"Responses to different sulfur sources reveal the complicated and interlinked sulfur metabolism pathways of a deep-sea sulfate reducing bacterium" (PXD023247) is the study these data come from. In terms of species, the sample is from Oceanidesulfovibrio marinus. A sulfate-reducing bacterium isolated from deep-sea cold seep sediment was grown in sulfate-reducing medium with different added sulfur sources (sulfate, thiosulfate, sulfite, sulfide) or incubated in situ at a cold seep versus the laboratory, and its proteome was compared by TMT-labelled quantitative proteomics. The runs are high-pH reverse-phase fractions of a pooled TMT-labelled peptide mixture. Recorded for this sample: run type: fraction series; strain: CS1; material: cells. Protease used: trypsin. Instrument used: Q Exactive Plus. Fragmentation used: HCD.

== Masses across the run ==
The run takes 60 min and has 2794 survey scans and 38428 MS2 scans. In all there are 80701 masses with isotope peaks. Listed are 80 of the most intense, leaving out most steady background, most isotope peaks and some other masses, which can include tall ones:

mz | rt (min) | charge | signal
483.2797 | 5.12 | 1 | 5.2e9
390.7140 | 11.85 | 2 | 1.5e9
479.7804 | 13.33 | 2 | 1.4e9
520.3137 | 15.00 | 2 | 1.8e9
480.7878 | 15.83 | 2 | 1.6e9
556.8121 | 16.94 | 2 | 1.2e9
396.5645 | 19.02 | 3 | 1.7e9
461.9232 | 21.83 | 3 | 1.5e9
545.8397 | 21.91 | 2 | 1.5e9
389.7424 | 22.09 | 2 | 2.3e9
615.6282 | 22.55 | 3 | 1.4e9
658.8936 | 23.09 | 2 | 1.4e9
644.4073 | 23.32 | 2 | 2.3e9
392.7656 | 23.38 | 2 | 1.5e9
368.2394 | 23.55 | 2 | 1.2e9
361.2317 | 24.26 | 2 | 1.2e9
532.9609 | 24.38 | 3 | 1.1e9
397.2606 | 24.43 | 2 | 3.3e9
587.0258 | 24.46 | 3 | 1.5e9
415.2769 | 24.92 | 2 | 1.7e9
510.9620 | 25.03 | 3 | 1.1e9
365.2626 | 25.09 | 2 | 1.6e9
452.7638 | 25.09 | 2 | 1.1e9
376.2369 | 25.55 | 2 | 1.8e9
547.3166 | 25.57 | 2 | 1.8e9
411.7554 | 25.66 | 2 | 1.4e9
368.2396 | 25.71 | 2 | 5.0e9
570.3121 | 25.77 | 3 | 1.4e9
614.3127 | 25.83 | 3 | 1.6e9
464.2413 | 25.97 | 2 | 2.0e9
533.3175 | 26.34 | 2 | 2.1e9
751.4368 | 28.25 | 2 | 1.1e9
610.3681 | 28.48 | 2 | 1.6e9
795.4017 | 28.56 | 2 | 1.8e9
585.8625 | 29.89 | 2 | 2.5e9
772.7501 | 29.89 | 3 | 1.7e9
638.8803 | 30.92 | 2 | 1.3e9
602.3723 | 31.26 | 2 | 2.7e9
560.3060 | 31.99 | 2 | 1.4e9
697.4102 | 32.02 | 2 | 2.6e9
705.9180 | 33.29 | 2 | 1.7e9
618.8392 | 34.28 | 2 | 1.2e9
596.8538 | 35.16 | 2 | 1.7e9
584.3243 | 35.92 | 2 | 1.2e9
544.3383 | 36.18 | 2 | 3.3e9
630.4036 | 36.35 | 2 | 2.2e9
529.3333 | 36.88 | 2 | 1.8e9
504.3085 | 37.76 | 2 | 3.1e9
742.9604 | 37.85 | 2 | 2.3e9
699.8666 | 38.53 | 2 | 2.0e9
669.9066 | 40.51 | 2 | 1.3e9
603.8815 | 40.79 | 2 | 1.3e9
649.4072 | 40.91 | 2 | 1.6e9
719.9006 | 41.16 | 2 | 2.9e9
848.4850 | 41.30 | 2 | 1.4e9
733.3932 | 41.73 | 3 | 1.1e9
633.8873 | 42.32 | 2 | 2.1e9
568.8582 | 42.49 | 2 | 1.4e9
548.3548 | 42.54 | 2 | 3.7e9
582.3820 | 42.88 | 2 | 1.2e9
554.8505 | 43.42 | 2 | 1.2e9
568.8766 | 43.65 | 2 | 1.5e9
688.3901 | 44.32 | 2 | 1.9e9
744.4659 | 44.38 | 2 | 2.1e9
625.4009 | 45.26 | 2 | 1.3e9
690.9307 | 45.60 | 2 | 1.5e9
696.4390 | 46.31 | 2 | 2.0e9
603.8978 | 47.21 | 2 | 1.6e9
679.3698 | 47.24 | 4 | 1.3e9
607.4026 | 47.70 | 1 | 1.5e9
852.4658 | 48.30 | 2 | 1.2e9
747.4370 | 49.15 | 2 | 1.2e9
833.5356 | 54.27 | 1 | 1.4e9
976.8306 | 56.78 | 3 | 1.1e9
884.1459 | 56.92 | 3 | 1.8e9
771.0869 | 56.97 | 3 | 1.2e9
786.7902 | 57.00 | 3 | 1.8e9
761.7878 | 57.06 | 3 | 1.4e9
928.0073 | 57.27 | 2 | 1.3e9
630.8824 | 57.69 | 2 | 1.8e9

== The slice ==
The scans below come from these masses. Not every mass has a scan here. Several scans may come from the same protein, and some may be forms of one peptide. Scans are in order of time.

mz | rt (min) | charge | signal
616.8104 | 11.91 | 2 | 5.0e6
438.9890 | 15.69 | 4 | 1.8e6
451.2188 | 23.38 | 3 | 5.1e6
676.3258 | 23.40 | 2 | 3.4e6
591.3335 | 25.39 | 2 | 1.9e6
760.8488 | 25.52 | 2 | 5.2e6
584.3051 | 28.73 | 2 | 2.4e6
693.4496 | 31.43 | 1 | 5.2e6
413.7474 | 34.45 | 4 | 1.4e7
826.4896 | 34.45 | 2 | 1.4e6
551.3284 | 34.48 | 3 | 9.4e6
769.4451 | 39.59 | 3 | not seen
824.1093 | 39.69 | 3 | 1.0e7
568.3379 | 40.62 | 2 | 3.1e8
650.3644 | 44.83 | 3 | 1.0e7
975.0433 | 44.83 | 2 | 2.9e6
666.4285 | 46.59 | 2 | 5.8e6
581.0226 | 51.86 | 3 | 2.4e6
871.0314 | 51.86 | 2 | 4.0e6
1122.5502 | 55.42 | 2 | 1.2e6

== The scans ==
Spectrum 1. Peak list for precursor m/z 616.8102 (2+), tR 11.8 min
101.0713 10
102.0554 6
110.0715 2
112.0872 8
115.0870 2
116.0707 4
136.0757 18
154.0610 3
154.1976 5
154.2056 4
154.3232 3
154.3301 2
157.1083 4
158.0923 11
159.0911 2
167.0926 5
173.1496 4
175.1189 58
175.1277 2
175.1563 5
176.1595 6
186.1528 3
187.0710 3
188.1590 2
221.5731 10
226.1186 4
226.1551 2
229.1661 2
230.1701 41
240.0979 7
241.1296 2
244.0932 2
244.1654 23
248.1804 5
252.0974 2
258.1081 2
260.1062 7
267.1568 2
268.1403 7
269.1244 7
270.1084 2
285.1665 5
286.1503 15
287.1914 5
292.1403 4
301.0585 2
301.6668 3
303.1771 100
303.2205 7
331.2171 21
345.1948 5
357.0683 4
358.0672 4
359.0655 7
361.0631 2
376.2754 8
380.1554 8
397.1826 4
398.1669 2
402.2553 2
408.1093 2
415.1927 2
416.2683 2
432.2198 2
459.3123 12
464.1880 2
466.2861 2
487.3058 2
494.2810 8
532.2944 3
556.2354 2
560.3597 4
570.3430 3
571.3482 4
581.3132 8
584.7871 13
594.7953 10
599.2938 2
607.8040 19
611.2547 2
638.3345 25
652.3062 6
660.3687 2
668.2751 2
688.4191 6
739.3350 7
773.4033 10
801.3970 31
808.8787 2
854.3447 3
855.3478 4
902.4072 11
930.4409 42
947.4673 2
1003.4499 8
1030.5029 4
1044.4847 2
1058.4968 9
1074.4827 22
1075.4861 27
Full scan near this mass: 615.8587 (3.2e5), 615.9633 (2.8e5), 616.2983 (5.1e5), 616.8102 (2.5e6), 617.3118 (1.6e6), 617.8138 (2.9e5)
Peak assignments: y2+ 303.1771, y1+ 175.1189, b6+ 930.4409, intact tag 230.1701, b5+ 801.3970, b4+ 638.3345, b1+ 331.2171, prec-H2O++ 607.8040, imm. Y 136.0757, y2-NH3+ 286.1503, y7+ 902.4072, y1-NH3+ 158.0923, imm. Q 101.0713, a5+ 773.4033, b7+ 1058.4968, imm. R-NH3 112.0872, b2+ 494.2810, b3+ 581.3132, a1+ 303.2205, int EQ-H2O 240.0979, y6+ 739.3350, y5+ 652.3062, imm. E 102.0554, y2-H2O+ 285.1665, a7+ 1030.5029, y1-H2O+ 157.1083, int EQ 258.1081, y3-NH3+ 415.1927, a2+ 466.2861, y3+ 432.2198
Putative peptide: (tmt)-TYSGYEQR
Match probability: 99%
Protein: Transcription termination/antitermination protein NusG (nusG, A0A6P1ZHB7)

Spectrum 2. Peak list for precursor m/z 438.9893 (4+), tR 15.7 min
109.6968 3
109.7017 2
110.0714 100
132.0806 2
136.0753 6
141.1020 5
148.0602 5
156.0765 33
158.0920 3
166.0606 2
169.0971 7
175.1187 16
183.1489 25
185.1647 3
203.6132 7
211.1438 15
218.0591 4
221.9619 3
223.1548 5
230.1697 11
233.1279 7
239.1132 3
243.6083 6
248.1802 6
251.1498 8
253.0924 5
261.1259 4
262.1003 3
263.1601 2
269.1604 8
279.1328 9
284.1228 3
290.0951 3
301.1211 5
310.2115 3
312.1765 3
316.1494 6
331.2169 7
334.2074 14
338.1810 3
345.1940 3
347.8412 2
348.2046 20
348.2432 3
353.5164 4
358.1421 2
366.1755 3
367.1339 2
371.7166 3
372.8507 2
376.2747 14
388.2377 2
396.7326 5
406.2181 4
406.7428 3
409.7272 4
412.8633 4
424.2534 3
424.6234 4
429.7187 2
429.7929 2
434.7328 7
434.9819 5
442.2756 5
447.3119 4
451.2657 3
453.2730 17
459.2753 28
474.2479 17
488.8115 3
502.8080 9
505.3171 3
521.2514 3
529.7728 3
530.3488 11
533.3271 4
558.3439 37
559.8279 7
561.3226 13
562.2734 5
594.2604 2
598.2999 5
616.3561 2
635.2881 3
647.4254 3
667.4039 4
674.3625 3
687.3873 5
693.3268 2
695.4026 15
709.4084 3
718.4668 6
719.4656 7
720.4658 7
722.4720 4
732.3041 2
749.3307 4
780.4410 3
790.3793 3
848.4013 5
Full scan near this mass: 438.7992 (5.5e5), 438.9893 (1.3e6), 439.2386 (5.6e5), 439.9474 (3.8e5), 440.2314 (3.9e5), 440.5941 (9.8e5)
Peak assignments: imm. H 110.0714, b3+ 558.3439, y1+ 156.0765, b2+ 459.2753, int PL-CO 183.1489, b4++ 348.2046, b6++ 453.2730, int PL 211.1438, b4+ 695.4026, a3+ 530.3488, intact tag 230.1697, b7++ 502.8080, y2-H2O+ 251.1498, y2+ 269.1604, y3++ 203.6132, prec-NH3++++ 434.7328, b8++ 559.8279, b1+ 331.2169, y10++ 598.2999, int DH 253.0924, y7+ 848.4013, prec-NH3++++ isotope 434.9819, b5++ 396.7326, y9+++ 353.5164, y3+ 406.2181, y6+ 749.3307, y4++ 261.1259, a4+ 667.4039, y9++ 529.7728, y5+ 635.2881, int PLV 310.2115, b10++ 674.3625, int PLVN 424.2534, int DHI 366.1755, int NDH 367.1339, y6-NH3+ 732.3041
Putative peptide: (tmt)-TQVHPLVNNDHIH
Match probability: 99%
Protein: Deoxyguanosinetriphosphate triphosphohydrolase (E8L03_12505, A0ABX6NGE6)

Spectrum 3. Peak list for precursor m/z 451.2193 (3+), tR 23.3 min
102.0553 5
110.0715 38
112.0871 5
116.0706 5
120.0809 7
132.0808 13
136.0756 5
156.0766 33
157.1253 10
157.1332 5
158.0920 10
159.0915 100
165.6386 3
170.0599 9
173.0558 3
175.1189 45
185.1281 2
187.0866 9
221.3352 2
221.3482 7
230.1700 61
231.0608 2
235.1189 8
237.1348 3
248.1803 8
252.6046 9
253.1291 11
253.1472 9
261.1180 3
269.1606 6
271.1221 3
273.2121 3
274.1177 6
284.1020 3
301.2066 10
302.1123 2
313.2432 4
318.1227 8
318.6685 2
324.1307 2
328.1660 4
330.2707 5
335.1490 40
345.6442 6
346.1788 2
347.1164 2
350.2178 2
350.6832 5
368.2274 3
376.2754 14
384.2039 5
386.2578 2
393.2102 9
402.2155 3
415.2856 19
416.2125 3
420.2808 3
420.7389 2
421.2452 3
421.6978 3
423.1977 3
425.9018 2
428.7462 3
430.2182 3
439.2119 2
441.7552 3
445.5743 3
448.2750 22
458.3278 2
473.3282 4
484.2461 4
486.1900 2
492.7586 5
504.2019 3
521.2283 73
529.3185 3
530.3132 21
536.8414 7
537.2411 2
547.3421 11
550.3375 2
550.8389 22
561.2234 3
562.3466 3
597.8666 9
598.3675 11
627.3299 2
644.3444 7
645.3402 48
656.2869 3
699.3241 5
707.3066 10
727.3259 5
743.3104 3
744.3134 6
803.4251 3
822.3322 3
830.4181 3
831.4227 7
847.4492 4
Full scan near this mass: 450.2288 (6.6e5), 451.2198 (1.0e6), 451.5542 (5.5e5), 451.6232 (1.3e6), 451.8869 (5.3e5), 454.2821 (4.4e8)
Peak assignments: imm. W 159.0915, y3+ 521.2283, intact tag 230.1700, b4+ 645.3402, y1+ 175.1189, y2+ 335.1490, b3+ 530.3132, b2+ 415.2856, y4+ 707.3066, y1-NH3+ 158.0920, y3-NH3++ 252.6046, y2-NH3+ 318.1227, b5+ 831.4227, int DW-CO 274.1177, y4-NH3++ 345.6442, a1+ 330.2707, imm. R-NH3 112.0871, y3-NH3+ 504.2019, b5++ 416.2125, int GD 173.0558, y5+ 822.3322, a5+ 803.4251, y3++ 261.1180, int DW 302.1123, b4-H2O+ 627.3299, int DD 231.0608, int WC(cam) 347.1164
Putative peptide: K(tmt)GDDWWC(cam)R
Match probability: 90%
Protein: Deoxyguanosinetriphosphate triphosphohydrolase (E8L03_12505, A0ABX6NGE6)

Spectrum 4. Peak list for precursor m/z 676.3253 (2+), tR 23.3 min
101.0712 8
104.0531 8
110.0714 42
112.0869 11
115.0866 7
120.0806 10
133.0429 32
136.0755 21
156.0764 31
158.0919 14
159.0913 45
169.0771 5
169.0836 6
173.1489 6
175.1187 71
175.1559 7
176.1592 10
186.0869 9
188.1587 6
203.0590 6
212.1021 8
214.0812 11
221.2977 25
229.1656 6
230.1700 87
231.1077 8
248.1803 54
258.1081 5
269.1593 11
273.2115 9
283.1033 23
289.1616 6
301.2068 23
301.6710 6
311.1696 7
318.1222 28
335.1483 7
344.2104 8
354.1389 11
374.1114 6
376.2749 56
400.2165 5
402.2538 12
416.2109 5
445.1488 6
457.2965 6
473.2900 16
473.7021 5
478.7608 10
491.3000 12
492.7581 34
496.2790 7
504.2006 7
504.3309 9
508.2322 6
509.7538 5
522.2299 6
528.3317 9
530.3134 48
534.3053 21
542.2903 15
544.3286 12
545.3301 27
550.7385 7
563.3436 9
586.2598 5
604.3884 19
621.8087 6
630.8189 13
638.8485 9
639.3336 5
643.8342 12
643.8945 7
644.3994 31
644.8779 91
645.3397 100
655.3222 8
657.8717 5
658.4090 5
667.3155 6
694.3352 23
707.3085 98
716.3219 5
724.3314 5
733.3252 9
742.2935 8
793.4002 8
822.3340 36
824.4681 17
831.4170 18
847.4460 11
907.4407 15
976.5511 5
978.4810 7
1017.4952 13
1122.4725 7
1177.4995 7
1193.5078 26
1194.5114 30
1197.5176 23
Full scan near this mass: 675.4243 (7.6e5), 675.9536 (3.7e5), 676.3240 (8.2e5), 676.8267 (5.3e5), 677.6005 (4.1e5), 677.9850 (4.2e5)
Peak assignments: b4+ 645.3397, y4+ 707.3085, intact tag 230.1700, y1+ 175.1187, b3+ 530.3134, imm. W 159.0913, y5+ 822.3340, imm. C(cam) 133.0429, y2-NH3+ 318.1222, b5+ 831.4170, y1-NH3+ 158.0919, b6+ 1017.4952, imm. R-NH3 112.0869, y2+ 335.1483, y3-NH3+ 504.2006, prec-H2O++ 667.3155, b5++ 416.2109
Putative peptide: (tmt)-KGDDWWC(cam)R
Match probability: 20%
Other contenders: K(tmt)GDDWWC(cam)R, probability 10%
Protein: Deoxyguanosinetriphosphate triphosphohydrolase (E8L03_12505, A0ABX6NGE6), if the peptide is right

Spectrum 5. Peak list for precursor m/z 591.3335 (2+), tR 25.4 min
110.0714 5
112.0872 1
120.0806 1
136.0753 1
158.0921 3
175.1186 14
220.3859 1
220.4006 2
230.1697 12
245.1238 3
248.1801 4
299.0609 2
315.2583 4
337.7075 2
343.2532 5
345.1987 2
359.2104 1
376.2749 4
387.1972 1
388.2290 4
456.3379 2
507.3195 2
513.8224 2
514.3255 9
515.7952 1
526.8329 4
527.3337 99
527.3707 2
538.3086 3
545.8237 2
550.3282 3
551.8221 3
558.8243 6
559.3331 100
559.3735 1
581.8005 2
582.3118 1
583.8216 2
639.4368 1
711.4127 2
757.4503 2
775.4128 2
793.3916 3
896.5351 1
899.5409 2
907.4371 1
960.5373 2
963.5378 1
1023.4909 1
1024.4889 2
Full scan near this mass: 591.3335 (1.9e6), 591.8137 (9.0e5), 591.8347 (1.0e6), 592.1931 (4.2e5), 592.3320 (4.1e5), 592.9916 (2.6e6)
Peak assignments: prec-CH4SO++ 559.3331, y1+ 175.1186, intact tag 230.1697, b1+ 343.2532, a1+ 315.2583, y2-NH3+ 245.1238, y1-NH3+ 158.0921, b3+ 527.3707, y7-CH4SO+ 775.4128, b2+ 456.3379, b5-CH4SO+ 757.4503, imm. R-NH3 112.0872
Putative peptide: (tmt)-ILAM(ox)M(ox)VSR
Match probability: 90%
Protein: Transcription termination/antitermination protein NusG (nusG, A0A6P1ZHB7)

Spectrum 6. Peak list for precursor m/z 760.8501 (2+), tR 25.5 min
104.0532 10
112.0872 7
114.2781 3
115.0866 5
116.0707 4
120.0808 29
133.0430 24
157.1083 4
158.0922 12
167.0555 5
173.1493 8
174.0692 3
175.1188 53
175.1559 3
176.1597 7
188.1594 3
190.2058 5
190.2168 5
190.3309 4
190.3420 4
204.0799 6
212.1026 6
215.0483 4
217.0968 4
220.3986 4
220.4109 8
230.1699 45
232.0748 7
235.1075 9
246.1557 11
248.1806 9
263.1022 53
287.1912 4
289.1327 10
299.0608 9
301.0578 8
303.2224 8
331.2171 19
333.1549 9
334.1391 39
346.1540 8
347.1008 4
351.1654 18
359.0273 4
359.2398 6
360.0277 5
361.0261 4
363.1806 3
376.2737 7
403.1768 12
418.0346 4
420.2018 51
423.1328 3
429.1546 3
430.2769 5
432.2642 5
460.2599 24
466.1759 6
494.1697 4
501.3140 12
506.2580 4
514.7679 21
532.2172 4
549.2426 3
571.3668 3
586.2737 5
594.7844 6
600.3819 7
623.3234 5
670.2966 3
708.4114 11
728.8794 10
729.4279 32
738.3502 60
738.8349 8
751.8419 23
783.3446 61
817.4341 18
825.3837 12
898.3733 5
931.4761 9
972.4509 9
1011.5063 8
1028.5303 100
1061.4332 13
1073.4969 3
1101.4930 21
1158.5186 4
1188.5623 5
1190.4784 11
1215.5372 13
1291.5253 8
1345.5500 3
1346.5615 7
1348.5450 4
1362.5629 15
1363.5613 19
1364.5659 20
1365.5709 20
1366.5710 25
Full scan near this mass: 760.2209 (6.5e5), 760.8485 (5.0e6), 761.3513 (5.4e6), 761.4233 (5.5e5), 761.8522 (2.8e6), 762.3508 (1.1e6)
Peak assignments: y7+ 783.3446, b4+ 738.3502, y1+ 175.1188, y4+ 420.2018, intact tag 230.1699, int FEG 334.1391, imm. F 120.0808, b2+ 460.2599, prec-H2O++ 751.8419, b7+ 1101.4930, b1+ 331.2171, y9+ 1061.4332, b9+ 1215.5372, y1-NH3+ 158.0922, y4-NH3+ 403.1768, b5+ 825.3837, y10+ 1190.4784, y2-NH3+ 289.1327, imm. M 104.0532, b6+ 972.4509, a1+ 303.2224, y3-NH3+ 346.1540, imm. R-NH3 112.0872, y8+ 898.3733, b3+ 623.3234, a2+ 432.2642, y1-H2O+ 157.1083, y5-NH3+ 532.2172, b8+ 1158.5186, a7+ 1073.4969, y3+ 363.1806, y5+ 549.2426
Putative peptide: (tmt)-TEYDSFEGGMR
Match probability: 99%
Protein: Deoxyguanosinetriphosphate triphosphohydrolase (E8L03_12505, A0ABX6NGE6)

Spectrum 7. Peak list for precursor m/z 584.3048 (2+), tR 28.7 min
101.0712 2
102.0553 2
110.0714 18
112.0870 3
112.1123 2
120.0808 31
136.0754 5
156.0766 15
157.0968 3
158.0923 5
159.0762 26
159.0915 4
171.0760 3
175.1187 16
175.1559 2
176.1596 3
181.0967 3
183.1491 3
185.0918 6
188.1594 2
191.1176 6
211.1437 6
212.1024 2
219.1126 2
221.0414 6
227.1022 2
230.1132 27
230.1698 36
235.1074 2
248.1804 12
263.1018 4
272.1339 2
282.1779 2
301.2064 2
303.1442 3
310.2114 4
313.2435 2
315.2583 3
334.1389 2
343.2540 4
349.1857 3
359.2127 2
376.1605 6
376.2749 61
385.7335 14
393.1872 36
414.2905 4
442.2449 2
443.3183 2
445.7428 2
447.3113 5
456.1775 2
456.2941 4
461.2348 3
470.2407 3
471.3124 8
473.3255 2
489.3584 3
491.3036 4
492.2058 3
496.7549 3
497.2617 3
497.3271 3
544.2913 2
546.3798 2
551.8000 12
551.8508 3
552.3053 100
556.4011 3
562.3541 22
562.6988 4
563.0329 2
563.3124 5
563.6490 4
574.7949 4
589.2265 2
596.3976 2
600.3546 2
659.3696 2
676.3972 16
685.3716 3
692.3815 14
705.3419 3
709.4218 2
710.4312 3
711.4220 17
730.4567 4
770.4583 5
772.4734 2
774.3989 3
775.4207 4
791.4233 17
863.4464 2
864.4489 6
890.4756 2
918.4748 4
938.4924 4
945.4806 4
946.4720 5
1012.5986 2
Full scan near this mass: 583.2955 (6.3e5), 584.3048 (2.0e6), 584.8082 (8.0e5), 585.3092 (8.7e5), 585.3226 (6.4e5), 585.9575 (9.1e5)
Peak assignments: y1+ 376.2749, intact tag 230.1698, imm. F 120.0808, b3+ 230.1132, b2+ 159.0762, y2+ 562.3541, y4+ 791.4233, y3+ 676.3972, y5+ 938.4924, imm. W 159.0915, y4-NH3+ 774.3989, y5-NH3++ 461.2348, b5+ 492.2058, y6-NH3++ 496.7549, y3-NH3+ 659.3696, b6-NH3+ 589.2265, b3-H2O+ 212.1024, int AFD 334.1389
Putative peptide: TGAFDNWK(tmt)
Match probability: 99%
Protein: Sulfotransferase domain-containing protein (E8L03_17645, A0ABX6NK93)

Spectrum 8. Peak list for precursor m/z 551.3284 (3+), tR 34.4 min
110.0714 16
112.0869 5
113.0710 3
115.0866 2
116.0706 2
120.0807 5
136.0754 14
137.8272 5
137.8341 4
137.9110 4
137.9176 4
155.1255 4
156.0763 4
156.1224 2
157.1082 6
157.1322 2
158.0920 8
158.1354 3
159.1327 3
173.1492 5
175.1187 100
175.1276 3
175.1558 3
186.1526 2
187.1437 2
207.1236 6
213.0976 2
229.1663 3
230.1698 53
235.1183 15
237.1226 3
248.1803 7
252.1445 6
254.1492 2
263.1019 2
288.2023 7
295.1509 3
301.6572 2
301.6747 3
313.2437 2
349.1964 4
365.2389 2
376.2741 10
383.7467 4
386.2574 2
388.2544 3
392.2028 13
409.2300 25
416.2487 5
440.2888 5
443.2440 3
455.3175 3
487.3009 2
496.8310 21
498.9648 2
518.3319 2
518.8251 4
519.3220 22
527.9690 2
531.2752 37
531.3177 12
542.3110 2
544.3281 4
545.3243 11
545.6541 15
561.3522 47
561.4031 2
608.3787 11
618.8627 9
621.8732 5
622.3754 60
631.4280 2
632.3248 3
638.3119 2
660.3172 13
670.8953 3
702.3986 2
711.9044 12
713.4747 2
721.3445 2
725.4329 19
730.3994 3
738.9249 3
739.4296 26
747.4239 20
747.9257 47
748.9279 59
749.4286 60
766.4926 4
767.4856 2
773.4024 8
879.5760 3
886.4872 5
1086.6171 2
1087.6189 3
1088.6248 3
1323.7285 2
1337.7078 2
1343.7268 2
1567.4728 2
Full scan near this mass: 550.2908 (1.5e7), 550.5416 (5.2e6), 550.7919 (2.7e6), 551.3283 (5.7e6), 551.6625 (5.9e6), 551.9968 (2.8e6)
Peak assignments: y1+ 175.1187, b6++ 622.3754, intact tag 230.1698, y7++ 561.3522, b2+ 531.2752, b8++ 739.4296, y3+ 409.2300, y6++ 496.8310, imm. H 110.0714, int PH 235.1183, prec-NH3+++ 545.6541, y3-NH3+ 392.2028, b3+ 660.3172, prec-H2O+++ 545.3243, y8++ 618.8627, y1-NH3+ 158.0920, b4+ 773.4024, int PH-CO 207.1236, y1-H2O+ 157.1082, b5+ 886.4872, y5++ 440.2888, b1+ 416.2487, imm. R-NH3 112.0869, y4+ 766.4926, y4++ 383.7467, a1+ 388.2544, int K(tmt)P 455.3175, b7++ 670.8953, y2-NH3+ 295.1509, y5+ 879.5760, a3+ 632.3248, int ELIK(tmt) 713.4747
Putative peptide: (tmt)-WDELIK(tmt)PHR
Match probability: 99%
Protein: Deoxyguanosinetriphosphate triphosphohydrolase (E8L03_12505, A0ABX6NGE6)

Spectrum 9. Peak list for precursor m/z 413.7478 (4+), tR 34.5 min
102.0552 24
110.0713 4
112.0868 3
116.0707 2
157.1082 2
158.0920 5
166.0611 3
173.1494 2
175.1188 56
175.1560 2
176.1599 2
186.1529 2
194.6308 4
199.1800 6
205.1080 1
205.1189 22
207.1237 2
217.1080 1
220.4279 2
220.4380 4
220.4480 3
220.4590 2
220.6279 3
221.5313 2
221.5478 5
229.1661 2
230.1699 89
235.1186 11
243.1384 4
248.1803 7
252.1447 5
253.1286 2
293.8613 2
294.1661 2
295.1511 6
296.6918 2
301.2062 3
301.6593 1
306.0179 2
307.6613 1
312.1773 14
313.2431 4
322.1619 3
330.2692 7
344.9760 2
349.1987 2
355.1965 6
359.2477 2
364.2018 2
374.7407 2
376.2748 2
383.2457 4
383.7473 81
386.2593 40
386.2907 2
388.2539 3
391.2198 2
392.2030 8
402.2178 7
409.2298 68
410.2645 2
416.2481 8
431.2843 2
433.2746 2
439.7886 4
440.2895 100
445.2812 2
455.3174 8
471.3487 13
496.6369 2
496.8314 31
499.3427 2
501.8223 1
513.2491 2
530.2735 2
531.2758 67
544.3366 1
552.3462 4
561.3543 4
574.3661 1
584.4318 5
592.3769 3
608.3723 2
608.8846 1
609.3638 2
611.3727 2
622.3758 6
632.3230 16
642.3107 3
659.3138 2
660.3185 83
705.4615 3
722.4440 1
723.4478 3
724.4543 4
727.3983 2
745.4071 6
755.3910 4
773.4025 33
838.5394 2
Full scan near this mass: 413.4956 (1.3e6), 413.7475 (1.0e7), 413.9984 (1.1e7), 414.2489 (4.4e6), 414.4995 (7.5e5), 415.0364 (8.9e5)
The same neutral mass as scan 8, at another charge and at about the same time. The peaks in common include scan 8's b4+, b6++, y1+, y3+, y4++, y5++, y6++ and y7++.
Peak assignments: y5++ 440.2895, intact tag 230.1699, b3+ 660.3185, y4++ 383.7473, y3+ 409.2298, b2+ 531.2758, y1+ 175.1188, b4+ 773.4025, y6++ 496.8314, imm. E 102.0552, y3++ 205.1189, a3+ 632.3230, y2+ 312.1773, int IK(tmt) 471.3487, int PH 235.1186, y3-NH3+ 392.2030, int K(tmt)P 455.3174, b1+ 416.2481, b6++ 622.3758, y2-NH3+ 295.1511, a4+ 745.4071, int LIK(tmt) 584.4318, y1-NH3+ 158.0920, imm. H 110.0713, y7-H2O++ 552.3462, b4-H2O+ 755.3910, y7++ 561.3543, a1+ 388.2539, int IK(tmt)PH 705.4615, int K(tmt)PH 592.3769, imm. R-NH3 112.0868, b3-H2O+ 642.3107, y3-H2O+ 391.2198, int PH-CO 207.1237, y1-H2O+ 157.1082, y5+++ 293.8613, y2-H2O+ 294.1661
Putative peptide: (tmt)-WDELIK(tmt)PHR
Match probability: 99%
Protein: Deoxyguanosinetriphosphate triphosphohydrolase (E8L03_12505, A0ABX6NGE6)

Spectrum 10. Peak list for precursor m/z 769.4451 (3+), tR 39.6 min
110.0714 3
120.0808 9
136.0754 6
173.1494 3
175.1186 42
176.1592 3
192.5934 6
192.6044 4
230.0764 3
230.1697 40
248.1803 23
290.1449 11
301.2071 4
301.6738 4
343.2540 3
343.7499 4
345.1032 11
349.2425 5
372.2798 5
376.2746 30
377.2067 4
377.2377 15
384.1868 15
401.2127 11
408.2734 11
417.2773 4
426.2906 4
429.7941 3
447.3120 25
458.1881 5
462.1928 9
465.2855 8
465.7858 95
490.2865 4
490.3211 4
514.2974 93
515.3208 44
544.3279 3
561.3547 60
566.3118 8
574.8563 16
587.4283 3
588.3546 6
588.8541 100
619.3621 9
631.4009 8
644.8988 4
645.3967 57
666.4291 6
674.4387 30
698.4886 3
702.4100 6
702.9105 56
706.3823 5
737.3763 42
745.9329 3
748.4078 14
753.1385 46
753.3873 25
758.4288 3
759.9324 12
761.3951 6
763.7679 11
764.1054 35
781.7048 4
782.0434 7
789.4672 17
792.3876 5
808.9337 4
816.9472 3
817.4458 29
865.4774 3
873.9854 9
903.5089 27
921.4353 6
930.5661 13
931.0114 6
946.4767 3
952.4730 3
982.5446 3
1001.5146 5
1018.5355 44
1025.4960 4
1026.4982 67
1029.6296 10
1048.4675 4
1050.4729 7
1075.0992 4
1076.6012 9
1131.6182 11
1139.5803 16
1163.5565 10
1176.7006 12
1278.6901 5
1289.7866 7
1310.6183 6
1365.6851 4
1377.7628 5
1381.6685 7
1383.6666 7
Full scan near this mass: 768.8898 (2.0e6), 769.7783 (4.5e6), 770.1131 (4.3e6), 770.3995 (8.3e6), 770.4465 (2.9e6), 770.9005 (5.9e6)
Peak assignments: b6++ 588.8541, b4++ 465.7858, y3+ 561.3547, b7++ 645.3967, b5++ 515.3208, intact tag 230.1697, y4+ 674.4387, y1+ 376.2746, y6+ 903.5089, y2+ 447.3120, y5+ 789.4672, b4+ 930.5661, b6+ 1176.7006, b3++ 408.2734, prec-NH3+++ 763.7679, b5+ 1029.6296, imm. F 120.0808, b7+ 1289.7866, b8++ 702.4100, b2++ 343.7499, y3-NH3+ 544.3279, b1+ 587.4283, b10++ 816.9472
Putative peptide: (tmt)-K(tmt)VEDVFLNNDINAK(tmt)
Match probability: 90%
Protein: Deoxyguanosinetriphosphate triphosphohydrolase (E8L03_12505, A0ABX6NGE6)
Likely also present: (tmt)-FIEEYDLPER/2 at m/z 770.40, with y1+ 175.1186, y3+ 401.2127, b2+ 490.3211, y4+ 514.2974, b3+ 619.3621, b4+ 748.4078, y6+ 792.3876, y7+ 921.4353, b6+ 1026.4982, y8+ 1050.4729, b7+ 1139.5803, y9+ 1163.5565

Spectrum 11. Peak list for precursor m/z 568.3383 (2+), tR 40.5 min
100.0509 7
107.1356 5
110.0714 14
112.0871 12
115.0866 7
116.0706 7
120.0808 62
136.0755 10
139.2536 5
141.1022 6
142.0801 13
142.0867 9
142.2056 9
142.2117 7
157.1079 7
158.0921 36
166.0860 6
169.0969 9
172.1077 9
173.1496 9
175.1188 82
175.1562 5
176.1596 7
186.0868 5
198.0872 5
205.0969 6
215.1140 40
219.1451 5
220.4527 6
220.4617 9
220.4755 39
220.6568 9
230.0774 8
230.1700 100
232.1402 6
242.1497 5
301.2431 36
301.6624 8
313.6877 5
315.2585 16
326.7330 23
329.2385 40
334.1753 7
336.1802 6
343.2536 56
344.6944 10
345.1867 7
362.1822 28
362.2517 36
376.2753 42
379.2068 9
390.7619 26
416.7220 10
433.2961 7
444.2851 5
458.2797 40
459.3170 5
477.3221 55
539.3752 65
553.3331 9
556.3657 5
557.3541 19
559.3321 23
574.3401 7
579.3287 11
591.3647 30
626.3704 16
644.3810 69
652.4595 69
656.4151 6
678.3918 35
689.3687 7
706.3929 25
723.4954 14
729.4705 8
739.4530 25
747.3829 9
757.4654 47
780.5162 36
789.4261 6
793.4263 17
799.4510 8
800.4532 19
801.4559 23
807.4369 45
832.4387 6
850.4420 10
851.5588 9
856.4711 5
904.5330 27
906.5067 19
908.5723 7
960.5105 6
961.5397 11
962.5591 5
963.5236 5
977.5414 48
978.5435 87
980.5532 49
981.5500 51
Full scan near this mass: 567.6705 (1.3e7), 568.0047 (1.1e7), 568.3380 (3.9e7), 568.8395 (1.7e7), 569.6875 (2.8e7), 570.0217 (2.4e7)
Peak assignments: intact tag 230.1700, y1+ 175.1188, b4+ 644.3810, imm. F 120.0808, b5+ 757.4654, y7+ 807.4369, b2+ 458.2797, y2-NH3+ 215.1140, b1+ 329.2385, y1-NH3+ 158.0921, a1+ 301.2431, y6+ 678.3918, y3-NH3+ 362.1822, b6+ 904.5330, b5-H2O+ 739.4530, prec-H2O++ 559.3321, b3+ 557.3541, b4-H2O+ 626.3704, imm. R-NH3 112.0871, y5+ 579.3287, y3+ 379.2068, a5+ 729.4705, y1-H2O+ 157.1079, y7-H2O+ 789.4261, y2+ 232.1402
Putative peptide: (tmt)-VEVSIFGR
Match probability: 99%
Protein: Transcription termination/antitermination protein NusG (nusG, A0A6P1ZHB7)

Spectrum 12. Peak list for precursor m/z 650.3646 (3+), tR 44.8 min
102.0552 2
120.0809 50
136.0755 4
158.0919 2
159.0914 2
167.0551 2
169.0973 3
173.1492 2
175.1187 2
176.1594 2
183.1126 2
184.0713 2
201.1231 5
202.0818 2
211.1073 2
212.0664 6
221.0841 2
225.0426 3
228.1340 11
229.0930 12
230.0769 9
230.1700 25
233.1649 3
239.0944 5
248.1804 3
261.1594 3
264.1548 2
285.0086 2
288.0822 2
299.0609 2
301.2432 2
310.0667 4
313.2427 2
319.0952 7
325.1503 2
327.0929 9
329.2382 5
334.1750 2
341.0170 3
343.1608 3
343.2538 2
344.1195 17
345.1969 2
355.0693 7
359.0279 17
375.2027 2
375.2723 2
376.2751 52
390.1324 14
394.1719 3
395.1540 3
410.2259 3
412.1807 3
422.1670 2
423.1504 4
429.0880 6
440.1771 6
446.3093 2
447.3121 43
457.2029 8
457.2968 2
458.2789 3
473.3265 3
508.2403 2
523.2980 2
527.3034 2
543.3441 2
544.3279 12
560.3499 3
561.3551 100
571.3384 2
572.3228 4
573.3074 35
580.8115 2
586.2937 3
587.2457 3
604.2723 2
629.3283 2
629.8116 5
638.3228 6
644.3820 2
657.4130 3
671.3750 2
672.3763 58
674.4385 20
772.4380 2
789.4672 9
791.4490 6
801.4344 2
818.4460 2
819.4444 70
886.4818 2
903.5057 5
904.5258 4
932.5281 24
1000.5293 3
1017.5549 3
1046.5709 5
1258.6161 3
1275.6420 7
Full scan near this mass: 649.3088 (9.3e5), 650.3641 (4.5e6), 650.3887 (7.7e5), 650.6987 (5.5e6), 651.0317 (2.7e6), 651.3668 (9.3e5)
Against scan 10, the neutral mass is about 357.24 Da lighter. The peaks in common include scan 10's y1+, y2+, y3+, y4+, y5+ and y6+. Shifted by that mass: that scan's b5+ to 672.3763 (b4+ here), b6+ to 819.4444 (b5+ here), b7+ to 932.5281 (b6+ here).
Peak assignments: y3+ 561.3551, b5+ 819.4444, b4+ 672.3763, y1+ 376.2751, imm. F 120.0809, y2+ 447.3121, b3+ 573.3074, intact tag 230.1700, b6+ 932.5281, y4+ 674.4385, int NND 344.1195, int NN 229.0930, y3-NH3+ 544.3279, int LN 228.1340, int ND 230.0769, y5+ 789.4672, int LNND 457.2029, b9+ 1275.6420, a5+ 791.4490, b7+ 1046.5709, b1+ 329.2382, y6+ 903.5057, y7+ 1017.5549, int FL 261.1594, int FL-CO 233.1649, int NDI 343.1608, b9-NH3+ 1258.6161, b2+ 458.2789, y7-NH3+ 1000.5293, y4-NH3+ 657.4130, imm. E 102.0552, y3-H2O+ 543.3441, y6-NH3+ 886.4818, int ND-CO 202.0818, int FLN 375.2027, a4+ 644.3820, y5-NH3+ 772.4380, b5-H2O+ 801.4344, a1+ 301.2432
Putative peptide: (tmt)-VEDVFLNNDINAK(tmt)
Match probability: 99%
Protein: Deoxyguanosinetriphosphate triphosphohydrolase (E8L03_12505, A0ABX6NGE6)

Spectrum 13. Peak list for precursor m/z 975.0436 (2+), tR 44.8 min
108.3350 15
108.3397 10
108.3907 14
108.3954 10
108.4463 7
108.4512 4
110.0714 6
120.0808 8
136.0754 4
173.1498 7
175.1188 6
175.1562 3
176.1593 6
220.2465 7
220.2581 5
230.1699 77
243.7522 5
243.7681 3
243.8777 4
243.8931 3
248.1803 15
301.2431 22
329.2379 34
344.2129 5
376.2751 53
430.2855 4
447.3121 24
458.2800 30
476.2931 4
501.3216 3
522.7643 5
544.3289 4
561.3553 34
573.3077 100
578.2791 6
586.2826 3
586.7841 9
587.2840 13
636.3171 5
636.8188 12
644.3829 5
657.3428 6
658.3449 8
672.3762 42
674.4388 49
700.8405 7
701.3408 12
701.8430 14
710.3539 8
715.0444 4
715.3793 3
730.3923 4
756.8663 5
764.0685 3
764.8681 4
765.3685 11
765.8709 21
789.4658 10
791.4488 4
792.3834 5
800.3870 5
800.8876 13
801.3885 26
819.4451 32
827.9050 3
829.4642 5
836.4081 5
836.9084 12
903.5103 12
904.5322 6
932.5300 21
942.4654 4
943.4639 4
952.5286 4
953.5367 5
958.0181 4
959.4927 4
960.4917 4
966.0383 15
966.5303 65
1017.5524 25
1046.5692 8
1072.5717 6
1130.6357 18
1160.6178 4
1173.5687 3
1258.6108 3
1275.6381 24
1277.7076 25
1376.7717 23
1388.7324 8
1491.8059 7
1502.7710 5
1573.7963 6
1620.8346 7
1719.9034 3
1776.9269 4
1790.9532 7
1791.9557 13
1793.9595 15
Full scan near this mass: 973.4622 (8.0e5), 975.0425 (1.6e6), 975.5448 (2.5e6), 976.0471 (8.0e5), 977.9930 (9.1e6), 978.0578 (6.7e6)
The same neutral mass as scan 12, in a different charge state and at about the same time. Shared peaks include that scan's b9+, y1+, y2+, y3+, y4+, y5+, y6+ and y7+.
Peak assignments: b3+ 573.3077, intact tag 230.1699, prec-NH3++ 966.5303, y1+ 376.2751, y4+ 674.4388, b4+ 672.3762, y3+ 561.3553, b1+ 329.2379, b5+ 819.4451, b2+ 458.2800, y7+ 1017.5524, y9+ 1277.7076, b9+ 1275.6381, y2+ 447.3121, y10+ 1376.7717, a1+ 301.2431, b6+ 932.5300, y8+ 1130.6357, prec-H2O++ 966.0383, y6+ 903.5103, y5+ 789.4658, b7+ 1046.5692, imm. F 120.0808, b10+ 1388.7324, y12+ 1620.8346, y11+ 1491.8059, a6+ 904.5322, b12+ 1573.7963, b11+ 1502.7710, a4+ 644.3829, b8+ 1160.6178, a2+ 430.2855, a5+ 791.4488, y3-NH3+ 544.3289, b9-NH3+ 1258.6108
Putative peptide: (tmt)-VEDVFLNNDINAK(tmt)
Match probability: 99%
Protein: Deoxyguanosinetriphosphate triphosphohydrolase (E8L03_12505, A0ABX6NGE6)

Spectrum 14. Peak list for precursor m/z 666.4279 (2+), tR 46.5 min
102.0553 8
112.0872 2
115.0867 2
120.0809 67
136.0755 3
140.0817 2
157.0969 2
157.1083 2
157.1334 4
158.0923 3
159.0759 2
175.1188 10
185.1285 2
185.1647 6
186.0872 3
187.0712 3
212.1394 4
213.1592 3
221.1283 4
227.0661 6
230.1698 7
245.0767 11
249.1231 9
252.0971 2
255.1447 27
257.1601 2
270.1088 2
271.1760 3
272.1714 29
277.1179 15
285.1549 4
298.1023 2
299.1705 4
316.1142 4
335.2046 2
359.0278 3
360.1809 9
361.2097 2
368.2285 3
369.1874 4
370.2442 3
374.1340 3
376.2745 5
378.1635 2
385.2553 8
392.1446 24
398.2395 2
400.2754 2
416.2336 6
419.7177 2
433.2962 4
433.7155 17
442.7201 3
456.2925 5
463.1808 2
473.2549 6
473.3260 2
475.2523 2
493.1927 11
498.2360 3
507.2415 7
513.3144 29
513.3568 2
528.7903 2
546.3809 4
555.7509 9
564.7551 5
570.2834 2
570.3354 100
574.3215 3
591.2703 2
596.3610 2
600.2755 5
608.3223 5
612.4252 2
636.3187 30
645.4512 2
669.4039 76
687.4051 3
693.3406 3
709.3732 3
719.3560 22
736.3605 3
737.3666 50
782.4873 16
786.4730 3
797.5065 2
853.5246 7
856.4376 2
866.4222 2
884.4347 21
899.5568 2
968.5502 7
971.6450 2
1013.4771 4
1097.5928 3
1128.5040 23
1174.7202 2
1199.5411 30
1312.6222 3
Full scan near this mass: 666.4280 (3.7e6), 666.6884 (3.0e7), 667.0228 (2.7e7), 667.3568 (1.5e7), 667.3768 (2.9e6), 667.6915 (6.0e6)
Peak assignments: intact tag 230.1698, y1+ 376.2745, y2+ 433.2962, y3+ 546.3809, b5+ 786.4730, b3+ 574.3215, b4+ 687.4051, b2+ 475.2523, y4+ 645.4512, b6+ 899.5568, b1+ 361.2097, y7+ 971.6450
Putative peptide: (tmt)-MNVLVLGK(tmt)
Match probability: 90%
Protein: Sulfotransferase domain-containing protein (E8L03_17645, A0ABX6NK93)

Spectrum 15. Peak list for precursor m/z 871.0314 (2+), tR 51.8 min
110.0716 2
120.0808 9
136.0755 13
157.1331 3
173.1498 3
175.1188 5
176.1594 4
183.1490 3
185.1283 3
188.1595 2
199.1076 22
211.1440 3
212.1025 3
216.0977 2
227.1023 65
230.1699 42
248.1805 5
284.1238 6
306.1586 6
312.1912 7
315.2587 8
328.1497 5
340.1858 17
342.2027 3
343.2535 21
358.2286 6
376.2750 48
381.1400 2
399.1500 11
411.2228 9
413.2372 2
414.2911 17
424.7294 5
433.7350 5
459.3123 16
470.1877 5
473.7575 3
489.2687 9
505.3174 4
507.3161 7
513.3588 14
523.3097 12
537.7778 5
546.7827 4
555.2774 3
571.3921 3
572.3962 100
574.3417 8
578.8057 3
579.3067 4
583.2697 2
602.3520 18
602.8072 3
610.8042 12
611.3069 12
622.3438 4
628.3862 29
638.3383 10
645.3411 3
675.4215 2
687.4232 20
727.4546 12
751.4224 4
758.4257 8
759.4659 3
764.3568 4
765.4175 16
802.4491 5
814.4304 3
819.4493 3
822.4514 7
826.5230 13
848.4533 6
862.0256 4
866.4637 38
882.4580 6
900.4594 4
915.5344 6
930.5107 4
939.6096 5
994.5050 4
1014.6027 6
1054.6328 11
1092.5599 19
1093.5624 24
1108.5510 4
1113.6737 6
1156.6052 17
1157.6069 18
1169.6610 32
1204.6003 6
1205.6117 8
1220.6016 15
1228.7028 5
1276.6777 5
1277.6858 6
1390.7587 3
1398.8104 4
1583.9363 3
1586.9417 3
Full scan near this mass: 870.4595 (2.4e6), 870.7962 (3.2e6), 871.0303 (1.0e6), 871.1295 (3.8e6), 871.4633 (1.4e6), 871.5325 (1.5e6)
Peak assignments: y3+ 572.3962, y1+ 376.2750, intact tag 230.1699, b9+ 1169.6610, b4+ 628.3862, b1+ 343.2535, y4+ 687.4232, b2+ 414.2911, b3+ 513.3588, b6+ 826.5230, b5+ 727.4546, b8+ 1054.6328, a1+ 315.2587, y6+ 915.5344, y8+ 1113.6737, y7+ 1014.6027, b7+ 939.6096, y9+ 1228.7028, y5+ 802.4491, y11+ 1398.8104, prec-H2O++ 862.0256, int VDVV 413.2372
Putative peptide: (tmt)-LAVDVVLDDPVK(tmt)
Match probability: 99%
Protein: Uncharacterized protein (E8L03_14920, A0ABX6NHS5)

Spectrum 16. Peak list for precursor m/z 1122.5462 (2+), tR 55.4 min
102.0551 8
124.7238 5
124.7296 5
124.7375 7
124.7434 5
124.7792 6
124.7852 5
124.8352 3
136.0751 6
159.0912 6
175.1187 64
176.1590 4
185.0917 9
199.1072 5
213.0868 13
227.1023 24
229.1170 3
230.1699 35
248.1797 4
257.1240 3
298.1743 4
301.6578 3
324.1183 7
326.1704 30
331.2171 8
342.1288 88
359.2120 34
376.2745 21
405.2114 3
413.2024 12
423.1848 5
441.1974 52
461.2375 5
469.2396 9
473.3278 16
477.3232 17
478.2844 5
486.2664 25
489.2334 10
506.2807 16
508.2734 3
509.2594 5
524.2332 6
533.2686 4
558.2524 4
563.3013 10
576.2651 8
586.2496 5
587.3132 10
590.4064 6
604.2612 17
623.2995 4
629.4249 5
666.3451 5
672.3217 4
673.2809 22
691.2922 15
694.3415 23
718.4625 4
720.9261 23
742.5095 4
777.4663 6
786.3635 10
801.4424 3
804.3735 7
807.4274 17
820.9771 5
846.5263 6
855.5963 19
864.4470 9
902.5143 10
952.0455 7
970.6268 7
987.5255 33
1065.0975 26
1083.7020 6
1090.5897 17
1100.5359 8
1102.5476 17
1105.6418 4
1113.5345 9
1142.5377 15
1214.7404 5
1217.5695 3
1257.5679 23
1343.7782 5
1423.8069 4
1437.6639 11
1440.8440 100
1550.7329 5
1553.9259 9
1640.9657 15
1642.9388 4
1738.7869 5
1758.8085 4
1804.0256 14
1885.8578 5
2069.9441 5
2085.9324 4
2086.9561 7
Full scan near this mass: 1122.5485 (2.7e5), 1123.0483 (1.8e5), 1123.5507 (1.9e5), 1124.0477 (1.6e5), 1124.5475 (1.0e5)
Peak assignments: y1+ 175.1187, intact tag 230.1699, b1+ 359.2120, y8+ 987.5255, y4+ 486.2664, b9+ 1257.5679, b4+ 694.3415, b5+ 807.4274, y9+ 1102.5476, b2+ 506.2807, b8+ 1142.5377, int TPVD 413.2024, y12+ 1437.6639, y5+ 587.3132, b3+ 563.3013, prec-H2O++ 1113.5345, b6+ 864.4470, y4-NH3+ 469.2396, imm. E 102.0551, a1+ 331.2171, imm. W 159.0912, imm. Y 136.0751, y16+ 1885.8578, a4+ 666.3451, b16+ 2069.9441, y13+ 1550.7329, y15+ 1738.7869, a2+ 478.2844, int TPV 298.1743, b13+ 1758.8085, y7+ 801.4424, y10+ 1217.5695
Putative peptide: (tmt)-EFGMLGYDDWTLTPVDR
Match probability: 99%
Protein: Sulfotransferase domain-containing protein (E8L03_17645, A0ABX6NK93)

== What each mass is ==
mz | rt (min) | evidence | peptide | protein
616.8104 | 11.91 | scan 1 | (tmt)-TYSGYEQR | nusG
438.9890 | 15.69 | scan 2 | (tmt)-TQVHPLVNNDHIH | Deoxyguanosinetriphosphate triphosphohydrolase (A0ABX6NGE6)
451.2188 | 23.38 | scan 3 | K(tmt)GDDWWC(cam)R | Deoxyguanosinetriphosphate triphosphohydrolase (A0ABX6NGE6)
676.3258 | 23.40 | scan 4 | (tmt)-KGDDWWC(cam)R (only a guess) | Deoxyguanosinetriphosphate triphosphohydrolase (A0ABX6NGE6), if the peptide is right
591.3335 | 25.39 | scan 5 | (tmt)-ILAM(ox)M(ox)VSR | nusG
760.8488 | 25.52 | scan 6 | (tmt)-TEYDSFEGGMR | Deoxyguanosinetriphosphate triphosphohydrolase (A0ABX6NGE6)
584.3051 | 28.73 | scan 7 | TGAFDNWK(tmt) | Sulfotransferase domain-containing protein (A0ABX6NK93)
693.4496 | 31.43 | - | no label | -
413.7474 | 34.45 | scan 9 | (tmt)-WDELIK(tmt)PHR | Deoxyguanosinetriphosphate triphosphohydrolase (A0ABX6NGE6)
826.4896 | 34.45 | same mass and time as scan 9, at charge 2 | (tmt)-WDELIK(tmt)PHR | Deoxyguanosinetriphosphate triphosphohydrolase (A0ABX6NGE6)
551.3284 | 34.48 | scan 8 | (tmt)-WDELIK(tmt)PHR | Deoxyguanosinetriphosphate triphosphohydrolase (A0ABX6NGE6)
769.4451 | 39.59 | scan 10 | (tmt)-K(tmt)VEDVFLNNDINAK(tmt) | Deoxyguanosinetriphosphate triphosphohydrolase (A0ABX6NGE6)
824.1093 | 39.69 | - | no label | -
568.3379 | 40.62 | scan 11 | (tmt)-VEVSIFGR | nusG
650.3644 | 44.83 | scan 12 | (tmt)-VEDVFLNNDINAK(tmt) | Deoxyguanosinetriphosphate triphosphohydrolase (A0ABX6NGE6)
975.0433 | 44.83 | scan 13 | (tmt)-VEDVFLNNDINAK(tmt) | Deoxyguanosinetriphosphate triphosphohydrolase (A0ABX6NGE6)
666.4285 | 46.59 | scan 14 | (tmt)-MNVLVLGK(tmt) | Sulfotransferase domain-containing protein (A0ABX6NK93)
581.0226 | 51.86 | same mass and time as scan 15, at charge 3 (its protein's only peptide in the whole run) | (tmt)-LAVDVVLDDPVK(tmt) | Uncharacterized protein (A0ABX6NHS5) (rests on one peptide)
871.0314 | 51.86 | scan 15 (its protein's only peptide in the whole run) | (tmt)-LAVDVVLDDPVK(tmt) | Uncharacterized protein (A0ABX6NHS5) (rests on one peptide)
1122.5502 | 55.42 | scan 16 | (tmt)-EFGMLGYDDWTLTPVDR | Sulfotransferase domain-containing protein (A0ABX6NK93)

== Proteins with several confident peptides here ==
- Scans 1, 5 and 11: 3 peptides of Transcription termination/antitermination protein NusG (nusG, A0A6P1ZHB7). These scans cover residues 33-40, 129-136 and 178-185 of its 199 residues.
- Scans 2, 3, 6, 8, 9, 10, 12 and 13: 6 peptides of Deoxyguanosinetriphosphate triphosphohydrolase (E8L03_12505, A0ABX6NGE6). These scans cover residues 13-21, 61-73, 96-109, 177-187 and 236-243 of its 463 residues. Scan 4 may belong here too.
- Scans 7, 14 and 16: 3 peptides of Sulfotransferase domain-containing protein (E8L03_17645, A0ABX6NK93). These scans cover residues 1-8, 211-218 and 235-251 of its 267 residues.